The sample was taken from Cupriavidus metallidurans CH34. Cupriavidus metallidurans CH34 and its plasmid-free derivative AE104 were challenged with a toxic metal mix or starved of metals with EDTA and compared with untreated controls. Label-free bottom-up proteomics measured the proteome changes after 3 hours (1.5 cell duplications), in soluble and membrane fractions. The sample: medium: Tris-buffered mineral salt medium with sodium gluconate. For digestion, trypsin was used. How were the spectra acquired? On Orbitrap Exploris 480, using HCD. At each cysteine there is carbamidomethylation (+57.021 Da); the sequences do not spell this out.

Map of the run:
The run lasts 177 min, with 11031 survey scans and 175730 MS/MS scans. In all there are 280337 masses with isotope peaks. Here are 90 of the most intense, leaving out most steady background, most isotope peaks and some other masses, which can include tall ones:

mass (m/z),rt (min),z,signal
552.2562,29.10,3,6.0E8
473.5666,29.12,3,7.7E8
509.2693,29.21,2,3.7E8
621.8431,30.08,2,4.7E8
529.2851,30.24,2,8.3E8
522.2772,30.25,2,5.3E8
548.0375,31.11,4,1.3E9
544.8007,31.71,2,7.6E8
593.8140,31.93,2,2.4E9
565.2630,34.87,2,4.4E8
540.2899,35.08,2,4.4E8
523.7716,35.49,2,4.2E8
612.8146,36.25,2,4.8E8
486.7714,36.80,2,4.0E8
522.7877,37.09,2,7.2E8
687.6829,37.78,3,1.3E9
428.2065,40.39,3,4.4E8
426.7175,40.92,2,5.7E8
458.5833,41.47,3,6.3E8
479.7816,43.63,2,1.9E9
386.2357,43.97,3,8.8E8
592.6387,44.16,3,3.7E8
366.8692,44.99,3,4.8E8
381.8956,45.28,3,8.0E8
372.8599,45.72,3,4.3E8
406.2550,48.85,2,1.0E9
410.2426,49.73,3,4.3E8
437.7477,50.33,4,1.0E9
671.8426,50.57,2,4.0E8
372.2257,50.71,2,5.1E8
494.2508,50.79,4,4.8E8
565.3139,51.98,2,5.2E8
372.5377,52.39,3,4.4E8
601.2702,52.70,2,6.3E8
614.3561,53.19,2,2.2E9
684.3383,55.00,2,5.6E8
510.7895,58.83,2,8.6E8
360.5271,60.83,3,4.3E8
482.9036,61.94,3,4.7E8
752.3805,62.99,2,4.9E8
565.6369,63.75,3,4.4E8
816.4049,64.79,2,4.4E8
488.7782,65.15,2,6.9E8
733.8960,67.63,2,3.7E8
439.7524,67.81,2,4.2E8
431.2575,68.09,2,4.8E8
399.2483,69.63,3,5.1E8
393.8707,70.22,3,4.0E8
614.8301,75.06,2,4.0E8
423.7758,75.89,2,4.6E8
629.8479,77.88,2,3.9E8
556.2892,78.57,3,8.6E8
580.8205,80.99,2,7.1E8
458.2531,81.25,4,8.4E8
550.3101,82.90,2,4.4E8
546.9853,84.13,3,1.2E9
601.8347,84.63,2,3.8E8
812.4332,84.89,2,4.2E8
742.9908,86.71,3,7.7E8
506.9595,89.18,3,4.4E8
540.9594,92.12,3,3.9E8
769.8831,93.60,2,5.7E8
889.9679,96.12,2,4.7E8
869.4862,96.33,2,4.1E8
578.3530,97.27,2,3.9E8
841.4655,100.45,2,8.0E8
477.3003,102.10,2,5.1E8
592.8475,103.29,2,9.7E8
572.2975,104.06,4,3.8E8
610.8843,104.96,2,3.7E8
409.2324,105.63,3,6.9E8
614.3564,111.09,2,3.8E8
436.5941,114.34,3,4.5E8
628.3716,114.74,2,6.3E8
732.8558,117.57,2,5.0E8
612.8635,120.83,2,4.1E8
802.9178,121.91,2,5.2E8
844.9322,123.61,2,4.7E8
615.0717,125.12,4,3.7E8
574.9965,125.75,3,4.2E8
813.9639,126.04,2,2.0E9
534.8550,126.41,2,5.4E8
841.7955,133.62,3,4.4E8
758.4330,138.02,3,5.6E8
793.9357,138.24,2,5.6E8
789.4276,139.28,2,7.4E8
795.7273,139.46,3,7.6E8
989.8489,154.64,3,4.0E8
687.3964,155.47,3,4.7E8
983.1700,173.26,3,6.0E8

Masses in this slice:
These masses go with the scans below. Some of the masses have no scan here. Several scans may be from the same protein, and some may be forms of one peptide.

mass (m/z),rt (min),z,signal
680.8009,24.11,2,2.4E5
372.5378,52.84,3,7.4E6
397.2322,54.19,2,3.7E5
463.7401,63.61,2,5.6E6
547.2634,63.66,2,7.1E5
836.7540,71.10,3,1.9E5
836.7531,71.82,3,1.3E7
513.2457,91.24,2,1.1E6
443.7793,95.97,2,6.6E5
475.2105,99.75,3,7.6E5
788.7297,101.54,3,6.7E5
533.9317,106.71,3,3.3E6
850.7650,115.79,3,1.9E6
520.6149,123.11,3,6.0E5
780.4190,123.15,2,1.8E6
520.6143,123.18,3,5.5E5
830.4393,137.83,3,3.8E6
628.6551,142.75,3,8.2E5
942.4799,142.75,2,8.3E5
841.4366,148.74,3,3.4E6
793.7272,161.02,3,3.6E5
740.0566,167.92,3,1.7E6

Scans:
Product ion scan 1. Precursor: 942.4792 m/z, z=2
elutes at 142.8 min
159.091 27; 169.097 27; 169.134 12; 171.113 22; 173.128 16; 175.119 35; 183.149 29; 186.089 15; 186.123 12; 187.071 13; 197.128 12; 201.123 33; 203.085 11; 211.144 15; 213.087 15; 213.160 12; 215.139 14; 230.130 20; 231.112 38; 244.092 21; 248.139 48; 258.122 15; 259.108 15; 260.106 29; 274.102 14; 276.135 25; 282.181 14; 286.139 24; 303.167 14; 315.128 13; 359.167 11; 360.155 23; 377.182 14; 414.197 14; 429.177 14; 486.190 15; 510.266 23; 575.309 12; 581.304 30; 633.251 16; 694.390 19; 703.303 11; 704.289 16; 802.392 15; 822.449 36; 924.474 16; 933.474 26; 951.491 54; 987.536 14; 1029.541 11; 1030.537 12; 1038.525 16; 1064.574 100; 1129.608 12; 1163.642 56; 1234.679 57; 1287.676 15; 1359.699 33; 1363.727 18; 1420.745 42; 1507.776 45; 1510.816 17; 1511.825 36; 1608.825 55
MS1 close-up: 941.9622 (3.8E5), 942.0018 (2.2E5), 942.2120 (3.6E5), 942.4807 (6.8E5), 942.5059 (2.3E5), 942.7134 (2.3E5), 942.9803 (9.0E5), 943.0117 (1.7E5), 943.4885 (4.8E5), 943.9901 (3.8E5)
Assigned peaks:
y9 1064.574
y11 1234.679
y10 1163.642
y15 1608.825
y8 951.491
a2 248.139
y14 1507.776
y13 1420.745
y7 822.449
y1 175.119
y5 581.304
b9 933.474
b2 276.135
b3-17 360.155
y4 510.266
internal AV 171.113
y6 694.390
y12 1363.727
b7-17 704.289
b6-17 633.251
b2-18 258.122
b2-17 259.108
internal SGE 274.102
b3 377.182
internal GE 187.071
internal VL 213.160
b7-18 703.303
Possible peptides:
#1 QFTSGEAVLEQIASFTR, probability 0.99

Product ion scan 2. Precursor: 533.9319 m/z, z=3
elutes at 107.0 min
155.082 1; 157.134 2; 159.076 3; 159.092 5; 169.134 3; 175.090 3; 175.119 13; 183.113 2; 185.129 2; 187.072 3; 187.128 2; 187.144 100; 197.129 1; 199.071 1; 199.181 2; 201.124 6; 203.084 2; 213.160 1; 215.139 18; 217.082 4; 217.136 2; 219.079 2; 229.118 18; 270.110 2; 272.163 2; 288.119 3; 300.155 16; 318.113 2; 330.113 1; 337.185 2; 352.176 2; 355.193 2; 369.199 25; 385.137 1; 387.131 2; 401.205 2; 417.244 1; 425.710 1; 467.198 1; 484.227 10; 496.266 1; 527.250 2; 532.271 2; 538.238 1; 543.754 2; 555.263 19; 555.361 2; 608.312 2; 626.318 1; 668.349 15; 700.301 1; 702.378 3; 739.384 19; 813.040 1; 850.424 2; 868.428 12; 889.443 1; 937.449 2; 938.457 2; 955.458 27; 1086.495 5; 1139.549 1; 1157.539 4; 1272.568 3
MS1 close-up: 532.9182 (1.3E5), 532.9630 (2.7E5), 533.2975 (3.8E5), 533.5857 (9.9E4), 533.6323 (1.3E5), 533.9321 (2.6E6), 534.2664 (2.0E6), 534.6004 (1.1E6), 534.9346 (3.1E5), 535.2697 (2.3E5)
Assigned peaks:
a2 187.144
y9 955.458
y3 369.199
y7 739.384
y5 555.263
b2 215.139
internal LD 229.118
internal LDA 300.155
y6 668.349
y1 175.119
y8 868.428
y4 484.227
internal LD-28 201.124
y10 1086.495
y11 1157.539
internal SE 217.082
internal DA-28 159.076
internal DA 187.072
internal AM-28 175.090
y12 1272.568
internal SEA 288.119
internal SEA-18 270.110
y8-18 850.424
internal AL-28 157.134
internal AL 185.129
internal AM 203.084
y10^2+ 543.754
internal DAM 318.113
y9-18 937.449
internal MS 219.079
internal SEAL 401.205
y3-17 352.176
y4-17 467.198
y5-17 538.238
internal SE-18 199.071
b2-18 197.129
y8-18^2+ 425.710
Possible peptides:
#1 TILDAMSEALADGHR, probability 0.99

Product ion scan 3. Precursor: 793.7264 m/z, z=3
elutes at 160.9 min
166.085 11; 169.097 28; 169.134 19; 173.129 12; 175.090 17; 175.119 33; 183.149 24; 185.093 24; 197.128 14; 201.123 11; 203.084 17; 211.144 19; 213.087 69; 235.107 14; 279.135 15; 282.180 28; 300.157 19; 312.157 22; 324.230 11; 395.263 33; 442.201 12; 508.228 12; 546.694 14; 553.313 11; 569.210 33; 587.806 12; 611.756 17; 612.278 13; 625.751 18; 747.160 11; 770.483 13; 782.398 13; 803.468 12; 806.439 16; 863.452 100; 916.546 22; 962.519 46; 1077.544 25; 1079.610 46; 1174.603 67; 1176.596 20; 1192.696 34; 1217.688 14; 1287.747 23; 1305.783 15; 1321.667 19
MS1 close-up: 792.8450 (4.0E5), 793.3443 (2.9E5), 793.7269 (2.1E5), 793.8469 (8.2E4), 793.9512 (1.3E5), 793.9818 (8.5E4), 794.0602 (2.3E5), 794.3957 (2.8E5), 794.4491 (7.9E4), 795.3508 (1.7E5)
Assigned peaks:
y8 863.452
y11 1174.603
y9 962.519
y1 175.119
y10 1077.544
internal PDV 312.157
y12 1321.667
a2 175.090
b2 203.084
y7 806.439
y11^2+ 587.806
Possible peptides:
#1 MAMPETNIGLFPDVGGGWFLAR, probability 0.90

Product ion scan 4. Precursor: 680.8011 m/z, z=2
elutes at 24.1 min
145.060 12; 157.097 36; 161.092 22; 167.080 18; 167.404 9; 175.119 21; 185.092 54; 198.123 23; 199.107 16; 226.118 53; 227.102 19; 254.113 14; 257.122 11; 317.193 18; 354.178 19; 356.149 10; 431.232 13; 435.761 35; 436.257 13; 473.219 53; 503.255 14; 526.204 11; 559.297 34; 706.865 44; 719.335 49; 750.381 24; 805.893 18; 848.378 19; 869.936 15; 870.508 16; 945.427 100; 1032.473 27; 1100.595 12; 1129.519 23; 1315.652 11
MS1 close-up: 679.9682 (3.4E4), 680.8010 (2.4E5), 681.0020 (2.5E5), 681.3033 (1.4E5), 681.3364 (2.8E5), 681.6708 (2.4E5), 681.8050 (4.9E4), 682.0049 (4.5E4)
Assigned peaks:
y9 945.427
y9^2+ 473.219
y7 719.335
y10 1032.473
y11 1129.519
y1 175.119
y8 848.378
y3 317.193
y5 503.255
b2 145.060
Possible peptides:
#1 SGSPSPESEADAAR, probability 0.99

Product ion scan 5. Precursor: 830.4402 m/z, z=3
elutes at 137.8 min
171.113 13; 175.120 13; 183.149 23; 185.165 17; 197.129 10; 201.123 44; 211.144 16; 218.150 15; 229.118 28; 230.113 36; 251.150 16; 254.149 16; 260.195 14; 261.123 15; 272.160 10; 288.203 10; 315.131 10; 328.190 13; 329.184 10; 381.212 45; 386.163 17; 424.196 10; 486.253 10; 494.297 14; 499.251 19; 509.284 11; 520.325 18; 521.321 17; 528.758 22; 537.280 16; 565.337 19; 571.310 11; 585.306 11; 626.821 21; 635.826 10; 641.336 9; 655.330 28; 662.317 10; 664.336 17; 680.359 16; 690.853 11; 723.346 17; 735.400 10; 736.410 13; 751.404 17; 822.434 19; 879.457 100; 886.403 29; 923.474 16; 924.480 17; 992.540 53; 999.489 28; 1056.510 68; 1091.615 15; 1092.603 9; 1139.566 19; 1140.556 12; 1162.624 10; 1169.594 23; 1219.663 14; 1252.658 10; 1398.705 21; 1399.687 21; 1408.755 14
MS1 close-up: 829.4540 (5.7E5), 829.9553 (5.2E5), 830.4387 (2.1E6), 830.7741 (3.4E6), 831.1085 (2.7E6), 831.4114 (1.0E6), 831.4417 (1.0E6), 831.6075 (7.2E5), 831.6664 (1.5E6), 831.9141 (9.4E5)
Assigned peaks:
y9 879.457
b10 1056.510
y10 992.540
y3 381.212
y2-17 201.123
b2 230.113
b8 886.403
b13-18^2+ 655.330
b9 999.489
b11 1169.594
b10^2+ 528.758
b14 1398.705
b12-18^2+ 626.821
y5 565.337
y8 822.434
b7 723.346
y7 751.404
b13^2+ 664.336
internal HI 251.150
y6 680.359
internal GLT-18 254.149
b5 537.280
y2 218.150
y11 1091.615
y4 494.297
y13 1219.663
internal IG 171.113
a5 509.284
b14-18^2+ 690.853
b11^2+ 585.306
b4 424.196
b12^2+ 635.826
internal GLTG 329.184
internal GLT 272.160
internal GAAD 315.131
Possible peptides:
#1 TQGHIGEYLGLTGAVIGAADAIYAK, probability 0.99

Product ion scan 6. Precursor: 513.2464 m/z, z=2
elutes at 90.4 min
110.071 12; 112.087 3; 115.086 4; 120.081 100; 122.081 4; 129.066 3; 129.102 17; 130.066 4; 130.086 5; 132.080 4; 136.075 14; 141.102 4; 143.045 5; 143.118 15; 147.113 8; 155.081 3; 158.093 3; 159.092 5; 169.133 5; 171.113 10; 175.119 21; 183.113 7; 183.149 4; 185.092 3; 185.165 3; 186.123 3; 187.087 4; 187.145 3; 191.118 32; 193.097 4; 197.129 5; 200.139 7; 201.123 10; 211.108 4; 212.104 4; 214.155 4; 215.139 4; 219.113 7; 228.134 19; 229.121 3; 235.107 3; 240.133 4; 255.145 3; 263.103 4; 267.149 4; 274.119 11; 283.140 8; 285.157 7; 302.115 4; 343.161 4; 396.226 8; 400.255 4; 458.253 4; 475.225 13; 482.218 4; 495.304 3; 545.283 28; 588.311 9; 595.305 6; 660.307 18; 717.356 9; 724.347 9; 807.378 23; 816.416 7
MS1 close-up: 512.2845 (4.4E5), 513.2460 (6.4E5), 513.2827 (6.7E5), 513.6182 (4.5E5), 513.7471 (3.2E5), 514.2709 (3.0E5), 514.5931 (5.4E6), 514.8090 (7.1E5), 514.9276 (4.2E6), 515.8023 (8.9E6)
Assigned peaks:
immonium F 120.081
a2 191.118
y4 545.283
y6 807.378
y1 175.119
y5 660.307
b2 219.113
immonium W 159.092
internal FD 263.103
y3 458.253
internal SP 185.092
y1-17 158.093
immonium R-17 112.087
internal FD-28 235.107
Possible peptides:
#1 AFFDSPWR, probability 0.99

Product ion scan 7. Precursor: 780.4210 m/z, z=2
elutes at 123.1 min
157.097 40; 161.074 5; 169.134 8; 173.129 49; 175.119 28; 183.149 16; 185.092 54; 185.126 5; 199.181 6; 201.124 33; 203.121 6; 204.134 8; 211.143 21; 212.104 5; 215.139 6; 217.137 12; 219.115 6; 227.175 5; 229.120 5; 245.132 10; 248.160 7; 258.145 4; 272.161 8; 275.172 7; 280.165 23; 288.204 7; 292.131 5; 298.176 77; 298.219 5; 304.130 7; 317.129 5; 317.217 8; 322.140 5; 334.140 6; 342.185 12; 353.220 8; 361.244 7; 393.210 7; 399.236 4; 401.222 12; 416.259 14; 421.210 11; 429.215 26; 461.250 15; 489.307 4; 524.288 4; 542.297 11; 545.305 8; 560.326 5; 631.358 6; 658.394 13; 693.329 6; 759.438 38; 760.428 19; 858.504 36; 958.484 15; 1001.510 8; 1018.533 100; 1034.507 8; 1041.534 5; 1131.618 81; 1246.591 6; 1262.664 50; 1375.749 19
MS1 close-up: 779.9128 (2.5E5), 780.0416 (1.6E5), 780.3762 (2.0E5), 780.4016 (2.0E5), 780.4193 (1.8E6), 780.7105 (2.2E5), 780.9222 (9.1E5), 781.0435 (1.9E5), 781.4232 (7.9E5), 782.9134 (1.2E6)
Assigned peaks:
y8 1018.533
y9 1131.618
b3 298.176
b2 185.092
y10 1262.664
internal VT-28 173.129
a2 157.097
y6 759.438
y7 858.504
internal VT 201.124
y1 175.119
b4 429.215
b3-18 280.165
internal PL 211.143
y11 1375.749
internal PL-28 183.149
y3 416.259
y5 658.394
internal LM-28 217.137
internal PLM 342.185
a4 401.222
b5 542.297
internal LM 245.132
y8-17 1001.510
y4 545.305
y2 288.204
internal TL 215.139
y3-17 399.236
b5-18 524.288
Possible peptides:
#1 SPLMLCVTLEQIR, probability 0.99

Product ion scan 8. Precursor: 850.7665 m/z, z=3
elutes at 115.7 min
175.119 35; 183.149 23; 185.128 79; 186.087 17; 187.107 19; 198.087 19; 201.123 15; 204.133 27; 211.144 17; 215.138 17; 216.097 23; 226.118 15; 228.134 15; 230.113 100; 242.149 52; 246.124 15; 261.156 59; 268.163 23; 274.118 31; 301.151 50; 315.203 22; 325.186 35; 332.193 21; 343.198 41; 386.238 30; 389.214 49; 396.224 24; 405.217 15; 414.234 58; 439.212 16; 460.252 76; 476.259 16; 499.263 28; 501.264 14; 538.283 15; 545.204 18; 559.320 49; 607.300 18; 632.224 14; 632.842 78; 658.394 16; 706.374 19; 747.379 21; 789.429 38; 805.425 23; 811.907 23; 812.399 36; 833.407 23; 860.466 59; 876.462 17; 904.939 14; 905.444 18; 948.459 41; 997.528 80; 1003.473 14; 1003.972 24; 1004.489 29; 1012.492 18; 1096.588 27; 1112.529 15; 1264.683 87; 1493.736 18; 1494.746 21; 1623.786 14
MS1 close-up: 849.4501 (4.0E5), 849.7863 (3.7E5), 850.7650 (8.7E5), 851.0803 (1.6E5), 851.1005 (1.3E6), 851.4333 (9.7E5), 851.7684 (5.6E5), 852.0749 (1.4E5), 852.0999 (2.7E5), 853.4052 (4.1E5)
Assigned peaks:
internal TGA 230.113
y14 1264.683
y11 997.528
b2 185.128
y14^2+ 632.842
y6 460.252
y10 860.466
y3 261.156
b5 414.234
internal LQ 242.149
y5 389.214
y7 559.320
y19^2+ 948.459
b4 343.198
y9 789.429
b4-18 325.186
internal SW 274.118
a5 386.238
y11^2+ 499.263
y2 204.133
y12 1096.588
b5-18 396.224
y20-17^2+ 1003.972
internal QS 216.097
y17^2+ 811.907
b3-18 268.163
a4 315.203
y16 isotope 1494.746
y16^2+ 747.379
y4 332.193
y2-17 187.107
internal QS-18 198.087
y16 1493.736
y18^2+ isotope 905.444
y20^2+ 1012.492
internal PAVHAM 607.300
internal IT 215.138
internal GAG 186.087
internal PAVHA 476.259
internal VHAM 439.212
y8 658.394
internal VAG 228.134
internal SW-28 246.124
y18^2+ 904.939
y20-18^2+ 1003.473
Possible peptides:
#1 AITGALQSWENDPAVHAMVVAGAGGK, probability 0.99

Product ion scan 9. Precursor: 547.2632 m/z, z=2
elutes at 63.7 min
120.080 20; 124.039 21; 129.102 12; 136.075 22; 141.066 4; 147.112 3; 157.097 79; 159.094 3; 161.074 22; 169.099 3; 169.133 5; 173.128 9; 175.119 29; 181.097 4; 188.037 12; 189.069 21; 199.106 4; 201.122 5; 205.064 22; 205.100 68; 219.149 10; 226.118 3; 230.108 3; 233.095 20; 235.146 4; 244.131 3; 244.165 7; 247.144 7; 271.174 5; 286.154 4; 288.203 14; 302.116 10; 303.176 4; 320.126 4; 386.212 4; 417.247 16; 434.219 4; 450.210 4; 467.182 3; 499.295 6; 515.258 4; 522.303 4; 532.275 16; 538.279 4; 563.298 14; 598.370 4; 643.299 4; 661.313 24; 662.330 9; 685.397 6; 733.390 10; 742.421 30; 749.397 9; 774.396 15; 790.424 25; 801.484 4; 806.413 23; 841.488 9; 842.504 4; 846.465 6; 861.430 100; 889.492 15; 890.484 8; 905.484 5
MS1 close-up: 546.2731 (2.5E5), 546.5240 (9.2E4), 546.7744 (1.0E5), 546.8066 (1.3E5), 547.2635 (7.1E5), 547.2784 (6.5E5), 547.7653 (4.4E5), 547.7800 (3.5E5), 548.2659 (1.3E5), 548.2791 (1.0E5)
Assigned peaks:
y7 861.430
a2 205.100
y1 175.119
y5 661.313
b2 233.095
y3 417.247
y4 532.275
y6 774.396
y2 288.203
b3-18 302.116
y2-17 271.174
b3 320.126
y5-18 643.299
Possible peptides:
#1 TMSLEDELR, probability 0.99
Probably mixed in: GMVGSVLM(ox)QR/2 at m/z 547.28, with b2 189.069, y2 303.176, y3 450.210, y4 563.298, y6 749.397, y7 806.413, y8 905.484

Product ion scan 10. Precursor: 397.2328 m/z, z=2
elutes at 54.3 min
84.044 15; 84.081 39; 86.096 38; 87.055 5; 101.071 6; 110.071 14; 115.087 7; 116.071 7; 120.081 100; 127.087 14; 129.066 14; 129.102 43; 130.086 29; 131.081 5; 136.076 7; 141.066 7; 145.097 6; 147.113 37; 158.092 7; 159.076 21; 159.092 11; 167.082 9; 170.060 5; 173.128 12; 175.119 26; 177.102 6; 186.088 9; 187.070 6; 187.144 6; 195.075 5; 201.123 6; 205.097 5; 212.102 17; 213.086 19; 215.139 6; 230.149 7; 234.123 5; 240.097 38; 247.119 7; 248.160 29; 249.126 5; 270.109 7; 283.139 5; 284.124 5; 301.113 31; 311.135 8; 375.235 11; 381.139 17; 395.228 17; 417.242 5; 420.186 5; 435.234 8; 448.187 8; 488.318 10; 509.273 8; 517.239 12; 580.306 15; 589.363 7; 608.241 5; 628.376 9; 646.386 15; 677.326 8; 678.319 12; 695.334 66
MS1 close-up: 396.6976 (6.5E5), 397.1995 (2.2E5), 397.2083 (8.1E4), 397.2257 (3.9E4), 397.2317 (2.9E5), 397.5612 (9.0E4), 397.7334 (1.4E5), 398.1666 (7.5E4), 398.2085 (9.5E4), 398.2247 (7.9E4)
Assigned peaks:
immonium F 120.081
immonium L/I 86.096
y1 175.119
y6 646.386
y3 375.235
y4 488.318
y6-18 628.376
y1-17 158.092
y5 589.363
a2 177.102
b2 205.097
Possible peptides:
#1 FGTISIR, probability 0.90

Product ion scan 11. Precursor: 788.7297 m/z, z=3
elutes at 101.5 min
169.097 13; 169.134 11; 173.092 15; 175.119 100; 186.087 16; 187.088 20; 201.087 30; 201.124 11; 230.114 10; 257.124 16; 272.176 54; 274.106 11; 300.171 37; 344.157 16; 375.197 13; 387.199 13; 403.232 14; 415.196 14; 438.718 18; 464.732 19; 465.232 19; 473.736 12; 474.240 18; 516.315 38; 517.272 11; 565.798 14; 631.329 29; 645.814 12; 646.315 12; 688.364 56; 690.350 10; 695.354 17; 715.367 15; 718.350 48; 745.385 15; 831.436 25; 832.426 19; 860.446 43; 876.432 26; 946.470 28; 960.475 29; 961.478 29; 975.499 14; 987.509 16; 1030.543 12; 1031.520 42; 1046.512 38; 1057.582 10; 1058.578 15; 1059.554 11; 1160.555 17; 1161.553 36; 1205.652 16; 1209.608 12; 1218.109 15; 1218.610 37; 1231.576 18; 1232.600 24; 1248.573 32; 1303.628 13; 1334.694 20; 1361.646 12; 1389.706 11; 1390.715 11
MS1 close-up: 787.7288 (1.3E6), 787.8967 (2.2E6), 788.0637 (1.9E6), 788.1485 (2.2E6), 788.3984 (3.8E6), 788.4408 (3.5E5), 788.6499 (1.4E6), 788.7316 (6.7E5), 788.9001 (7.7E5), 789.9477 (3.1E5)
Assigned peaks: no assignments
Possible peptides: unassigned
Some peaks fit a peptide that may have been co-isolated: M(ox)NKGELVSAIAAEAELSNAAAER/3 at m/z 787.73, with y1 175.119, y3 375.197, y5 517.272, y7 718.350, y8 831.436, b9 946.470, y9 960.475, b10 1059.554, y11 1160.555

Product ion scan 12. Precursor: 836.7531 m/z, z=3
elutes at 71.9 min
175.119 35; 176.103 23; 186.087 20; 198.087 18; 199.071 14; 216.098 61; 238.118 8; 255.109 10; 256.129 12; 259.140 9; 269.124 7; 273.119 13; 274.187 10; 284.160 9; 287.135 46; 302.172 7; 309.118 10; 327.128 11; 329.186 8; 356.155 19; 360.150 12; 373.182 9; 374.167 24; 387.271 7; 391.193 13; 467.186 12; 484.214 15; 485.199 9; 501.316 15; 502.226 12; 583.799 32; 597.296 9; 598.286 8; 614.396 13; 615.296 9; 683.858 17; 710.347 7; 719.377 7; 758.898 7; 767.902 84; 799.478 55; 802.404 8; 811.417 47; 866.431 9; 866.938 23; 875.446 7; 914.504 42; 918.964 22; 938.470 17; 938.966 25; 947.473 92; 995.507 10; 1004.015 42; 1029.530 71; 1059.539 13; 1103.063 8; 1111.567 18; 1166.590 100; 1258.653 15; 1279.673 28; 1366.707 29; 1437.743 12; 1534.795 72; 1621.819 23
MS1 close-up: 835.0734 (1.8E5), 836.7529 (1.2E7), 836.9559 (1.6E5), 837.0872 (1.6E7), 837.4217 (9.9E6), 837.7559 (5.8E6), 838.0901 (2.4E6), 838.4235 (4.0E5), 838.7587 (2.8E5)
Assigned peaks:
y10 1166.590
y18^2+ 947.473
y14^2+ 767.902
y14 1534.795
y9 1029.530
internal QS 216.098
y7 799.478
y15^2+ 811.417
b3 287.135
y19^2+ 1004.015
y8 914.504
y1 175.119
y10^2+ 583.799
y12 1366.707
y11 1279.673
y18-17^2+ 938.966
b4 374.167
y16-17^2+ 866.938
y15 1621.819
y17^2+ 918.964
internal GQ 186.087
b4-18 356.155
y21^2+ 1111.567
internal QS-18 198.087
y12^2+ 683.858
y18-18^2+ 938.470
y4 501.316
b5-18 484.214
y20-17^2+ 1059.539
y5 614.396
internal GQS 273.119
internal SPA 256.129
y13 1437.743
internal GSQS 360.150
b5 502.226
y19-17^2+ 995.507
internal GQS-18 255.109
y2 274.187
b5-17 485.199
a3 259.140
b6-18 597.296
b6-17 598.286
internal SPA-18 238.118
y14-18^2+ 758.898
y13^2+ 719.377
b3-18 269.124
y16^2+ 875.446
y3 387.271
Possible peptides:
#1 TGQSQLGSQSPASLHDDGQLNLVR, probability 0.99

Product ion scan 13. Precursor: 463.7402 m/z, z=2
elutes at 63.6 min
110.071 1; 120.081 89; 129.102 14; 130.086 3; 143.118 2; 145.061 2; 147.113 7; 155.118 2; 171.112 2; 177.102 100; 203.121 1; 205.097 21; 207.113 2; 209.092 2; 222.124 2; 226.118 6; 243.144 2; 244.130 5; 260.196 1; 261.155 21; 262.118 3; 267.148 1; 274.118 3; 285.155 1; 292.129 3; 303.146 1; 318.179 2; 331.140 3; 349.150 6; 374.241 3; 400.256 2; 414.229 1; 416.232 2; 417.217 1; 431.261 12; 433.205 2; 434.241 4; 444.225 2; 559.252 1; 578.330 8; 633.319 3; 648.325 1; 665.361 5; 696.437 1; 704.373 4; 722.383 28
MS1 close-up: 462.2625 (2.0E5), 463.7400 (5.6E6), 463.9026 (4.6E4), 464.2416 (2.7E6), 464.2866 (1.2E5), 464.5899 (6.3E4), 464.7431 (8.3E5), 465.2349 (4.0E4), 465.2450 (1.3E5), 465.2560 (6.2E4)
Assigned peaks:
a2 177.102
immonium F 120.081
y7 722.383
b2 205.097
y2 261.155
y1-18 129.102
y4 431.261
y5 578.330
y1 147.113
b4 349.150
y2-17 244.130
y6 665.361
y7-18 704.373
b3 262.118
b4-18 331.140
internal FGS-18 274.118
y3 374.241
internal FGS 292.129
y1-17 130.086
internal GL-28 143.118
internal GL 171.112
internal GS 145.061
y2-18 243.144
internal FGL 318.179
internal GLN 285.155
Possible peptides:
#1 GFGSFGLNK, probability 0.99

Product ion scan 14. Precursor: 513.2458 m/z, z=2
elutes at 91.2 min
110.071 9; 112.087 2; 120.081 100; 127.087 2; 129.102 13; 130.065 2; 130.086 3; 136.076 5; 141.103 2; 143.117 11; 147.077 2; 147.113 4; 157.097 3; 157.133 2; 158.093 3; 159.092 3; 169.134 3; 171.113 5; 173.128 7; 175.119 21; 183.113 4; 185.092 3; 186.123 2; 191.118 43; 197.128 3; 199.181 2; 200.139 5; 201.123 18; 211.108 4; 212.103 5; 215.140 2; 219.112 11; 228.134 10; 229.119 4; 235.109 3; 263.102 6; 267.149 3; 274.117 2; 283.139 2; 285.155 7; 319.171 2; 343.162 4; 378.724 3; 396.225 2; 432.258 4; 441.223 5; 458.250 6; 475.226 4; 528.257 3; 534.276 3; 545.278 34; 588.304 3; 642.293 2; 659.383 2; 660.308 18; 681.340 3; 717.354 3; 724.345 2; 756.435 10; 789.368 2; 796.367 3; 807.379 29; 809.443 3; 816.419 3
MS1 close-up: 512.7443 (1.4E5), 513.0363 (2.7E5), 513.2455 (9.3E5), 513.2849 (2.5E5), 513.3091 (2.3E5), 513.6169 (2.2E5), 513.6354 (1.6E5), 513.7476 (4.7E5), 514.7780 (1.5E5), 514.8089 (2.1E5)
The same precursor as scan 6. The peaks in common include that scan's b2, y1, y3, y4, y5 and y6.
Assigned peaks:
immonium F 120.081
a2 191.118
y4 545.278
y6 807.379
y1 175.119
y5 660.308
b2 219.112
y3 458.250
internal FD 263.102
y3-17 441.223
internal FD-28 235.109
internal SP 185.092
internal SP-28 157.097
immonium W 159.092
y1-17 158.093
y4-17 528.257
immonium R-17 112.087
y6-18 789.368
y5-18 642.293
Possible peptides:
#1 AFFDSPWR, probability 0.99

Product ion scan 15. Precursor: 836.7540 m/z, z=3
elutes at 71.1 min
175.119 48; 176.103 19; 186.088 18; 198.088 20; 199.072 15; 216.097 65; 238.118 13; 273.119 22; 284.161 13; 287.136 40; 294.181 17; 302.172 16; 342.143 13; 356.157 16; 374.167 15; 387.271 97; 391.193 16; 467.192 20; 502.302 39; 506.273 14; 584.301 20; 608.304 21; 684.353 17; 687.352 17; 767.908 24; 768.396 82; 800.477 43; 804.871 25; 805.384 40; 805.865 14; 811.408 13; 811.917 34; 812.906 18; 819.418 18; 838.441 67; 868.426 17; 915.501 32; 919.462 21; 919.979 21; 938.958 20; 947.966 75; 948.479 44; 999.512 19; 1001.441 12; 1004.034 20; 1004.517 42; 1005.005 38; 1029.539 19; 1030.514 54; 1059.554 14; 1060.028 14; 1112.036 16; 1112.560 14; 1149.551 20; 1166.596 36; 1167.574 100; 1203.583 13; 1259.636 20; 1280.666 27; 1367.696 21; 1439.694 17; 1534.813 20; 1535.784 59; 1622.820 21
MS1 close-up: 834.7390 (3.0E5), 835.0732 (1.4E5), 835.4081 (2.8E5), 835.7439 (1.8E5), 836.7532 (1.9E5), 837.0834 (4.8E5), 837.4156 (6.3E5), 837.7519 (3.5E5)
The same precursor as scan 12. Recurring here: that scan's y1, y3, y9, y10, y14, y14^2+, y15^2+ and y19^2+.
Assigned peaks:
b23^2+ 1167.574
y3 387.271
y1 175.119
b3 287.136
y10 1166.596
y14^2+ 767.908
internal GQS 273.119
y10-17 1149.551
y14 1534.813
y18-17^2+ 938.958
y19^2+ 1004.034
y9 1029.539
b4-18 356.157
b4 374.167
y9-18^2+ 506.273
y15^2+ 811.408
Possible peptides:
#1 TGQSQLGSQSPASLHDDGQLNLVR, probability 0.90

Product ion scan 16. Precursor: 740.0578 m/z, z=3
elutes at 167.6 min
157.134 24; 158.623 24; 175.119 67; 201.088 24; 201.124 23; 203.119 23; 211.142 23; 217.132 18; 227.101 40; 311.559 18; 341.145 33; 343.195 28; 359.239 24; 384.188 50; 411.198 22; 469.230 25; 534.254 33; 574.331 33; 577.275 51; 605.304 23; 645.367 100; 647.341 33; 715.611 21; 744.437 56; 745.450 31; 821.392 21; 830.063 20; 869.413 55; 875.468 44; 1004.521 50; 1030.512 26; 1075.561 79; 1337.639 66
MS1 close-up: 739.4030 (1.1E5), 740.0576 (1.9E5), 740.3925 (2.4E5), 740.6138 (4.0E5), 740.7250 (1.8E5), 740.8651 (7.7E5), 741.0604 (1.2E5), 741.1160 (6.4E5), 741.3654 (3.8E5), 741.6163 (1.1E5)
Assigned peaks:
y6 645.367
y10 1075.561
y1 175.119
y7 744.437
y9 1004.521
internal PTNA 384.188
y8 875.468
b6 647.341
b5 534.254
y5 574.331
b10 1030.512
internal AE 201.088
a2 157.134
internal LP 211.142
internal SL 201.124
Possible peptides:
#1 LADAYLPTNAIAEMVASLQAR, probability 0.98

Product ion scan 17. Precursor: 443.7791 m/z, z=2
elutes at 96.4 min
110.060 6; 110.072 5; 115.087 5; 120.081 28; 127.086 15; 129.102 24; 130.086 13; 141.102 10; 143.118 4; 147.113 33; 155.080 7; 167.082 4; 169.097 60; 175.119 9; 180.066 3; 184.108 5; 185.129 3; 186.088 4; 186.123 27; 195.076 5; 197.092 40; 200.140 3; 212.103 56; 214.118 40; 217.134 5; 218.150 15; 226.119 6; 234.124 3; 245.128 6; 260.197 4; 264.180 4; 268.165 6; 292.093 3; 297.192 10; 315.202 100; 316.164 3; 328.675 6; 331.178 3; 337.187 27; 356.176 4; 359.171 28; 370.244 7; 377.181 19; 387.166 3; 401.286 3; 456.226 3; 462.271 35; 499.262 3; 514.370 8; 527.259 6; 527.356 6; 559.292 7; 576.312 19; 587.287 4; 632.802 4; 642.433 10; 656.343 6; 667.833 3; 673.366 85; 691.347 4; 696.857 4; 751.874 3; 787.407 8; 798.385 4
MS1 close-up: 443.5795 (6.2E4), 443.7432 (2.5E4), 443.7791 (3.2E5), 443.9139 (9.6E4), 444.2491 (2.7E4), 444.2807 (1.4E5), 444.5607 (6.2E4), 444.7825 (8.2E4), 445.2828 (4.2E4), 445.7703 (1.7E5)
Assigned peaks:
immonium F 120.081
y5 642.433
y1 175.119
y4 514.370
y6^2+ 370.244
b2 245.128
a2 217.134
y3 401.286
Possible peptides:
#1 FPQLLLR, probability 0.90

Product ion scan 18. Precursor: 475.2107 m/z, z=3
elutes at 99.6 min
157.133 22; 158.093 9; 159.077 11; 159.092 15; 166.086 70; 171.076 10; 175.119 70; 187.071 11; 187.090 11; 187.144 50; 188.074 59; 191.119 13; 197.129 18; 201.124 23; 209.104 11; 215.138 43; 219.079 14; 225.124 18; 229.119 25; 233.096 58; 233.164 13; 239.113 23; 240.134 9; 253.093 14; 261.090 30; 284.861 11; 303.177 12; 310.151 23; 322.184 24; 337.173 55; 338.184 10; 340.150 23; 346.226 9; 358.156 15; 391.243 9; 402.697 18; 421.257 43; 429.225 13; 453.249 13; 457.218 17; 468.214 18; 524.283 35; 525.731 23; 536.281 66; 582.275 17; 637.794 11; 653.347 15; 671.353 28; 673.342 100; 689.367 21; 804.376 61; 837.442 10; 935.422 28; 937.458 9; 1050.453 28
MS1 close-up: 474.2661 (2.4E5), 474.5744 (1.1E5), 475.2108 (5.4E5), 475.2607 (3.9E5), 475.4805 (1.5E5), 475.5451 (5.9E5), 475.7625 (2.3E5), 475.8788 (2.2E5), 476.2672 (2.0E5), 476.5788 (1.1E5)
Assigned peaks:
y5 673.342
y1 175.119
y4 536.281
y6 804.376
a2 233.096
y5^2+ 337.173
y3 421.257
b2 261.090
y8 1050.453
y7 935.422
internal LD 229.119
y2 322.184
y8^2+ 525.731
internal LD-28 201.124
y6^2+ 402.697
y7^2+ 468.214
y9^2+ 582.275
internal HD 253.093
y10-18^2+ 637.794
y1-17 158.093
Possible peptides:
#1 MELDMMHDVFR, probability 0.99

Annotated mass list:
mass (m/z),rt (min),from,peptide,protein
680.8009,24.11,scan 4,SGSPSPESEADAAR,phr
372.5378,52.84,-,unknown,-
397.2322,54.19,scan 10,FGTISIR,phr
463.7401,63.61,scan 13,GFGSFGLNK,ihfB
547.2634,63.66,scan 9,TMSLEDELR,3-hydroxyisobutyryl-CoA hydrolase (Q1LLS5)
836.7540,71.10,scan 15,TGQSQLGSQSPASLHDDGQLNLVR,ihfB
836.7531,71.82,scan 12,TGQSQLGSQSPASLHDDGQLNLVR,ihfB
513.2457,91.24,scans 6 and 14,AFFDSPWR,3-hydroxyisobutyryl-CoA hydrolase (Q1LLS5)
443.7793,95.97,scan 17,FPQLLLR,ihfB
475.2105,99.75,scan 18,MELDMMHDVFR,3-hydroxyisobutyryl-CoA hydrolase (Q1LLS5)
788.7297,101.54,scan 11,unknown,-
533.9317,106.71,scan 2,TILDAMSEALADGHR,ihfB
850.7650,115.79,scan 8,AITGALQSWENDPAVHAMVVAGAGGK,3-hydroxyisobutyryl-CoA hydrolase (Q1LLS5)
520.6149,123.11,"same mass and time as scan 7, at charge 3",SPLMLCVTLEQIR,3-hydroxyisobutyryl-CoA hydrolase (Q1LLS5)
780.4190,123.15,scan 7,SPLMLCVTLEQIR,3-hydroxyisobutyryl-CoA hydrolase (Q1LLS5)
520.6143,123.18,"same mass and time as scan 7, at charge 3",SPLMLCVTLEQIR,3-hydroxyisobutyryl-CoA hydrolase (Q1LLS5)
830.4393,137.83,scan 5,TQGHIGEYLGLTGAVIGAADAIYAK,3-hydroxyisobutyryl-CoA hydrolase (Q1LLS5)
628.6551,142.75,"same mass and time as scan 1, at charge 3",QFTSGEAVLEQIASFTR,3-hydroxyisobutyryl-CoA hydrolase (Q1LLS5)
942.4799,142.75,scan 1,QFTSGEAVLEQIASFTR,3-hydroxyisobutyryl-CoA hydrolase (Q1LLS5)
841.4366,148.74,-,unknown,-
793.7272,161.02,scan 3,MAMPETNIGLFPDVGGGWFLAR,3-hydroxyisobutyryl-CoA hydrolase (Q1LLS5)
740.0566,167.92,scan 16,LADAYLPTNAIAEMVASLQAR,3-hydroxyisobutyryl-CoA hydrolase (Q1LLS5)

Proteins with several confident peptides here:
- Scans 1, 3, 5, 6, 7, 8, 9, 14, 16 and 18: 9 peptides of 3-hydroxyisobutyryl-CoA hydrolase (Rmet_2022, Q1LLS5). These scans cover residues 57-82, 155-239, 294-306, 310-329 and 365-372 of its 383 residues.
- Scans 2, 12, 13, 15 and 17: 4 peptides of Integration host factor subunit beta (ihfB, Q1LQG7). These scans cover residues 14-20, 28-42, 47-55 and 111-134 of its 135 residues.
- Scans 4 and 10: 2 peptides of Deoxyribodipyrimidine photo-lyase (phr, Q1LJQ8). These scans cover residues 2-15 and 274-280 of its 513 residues.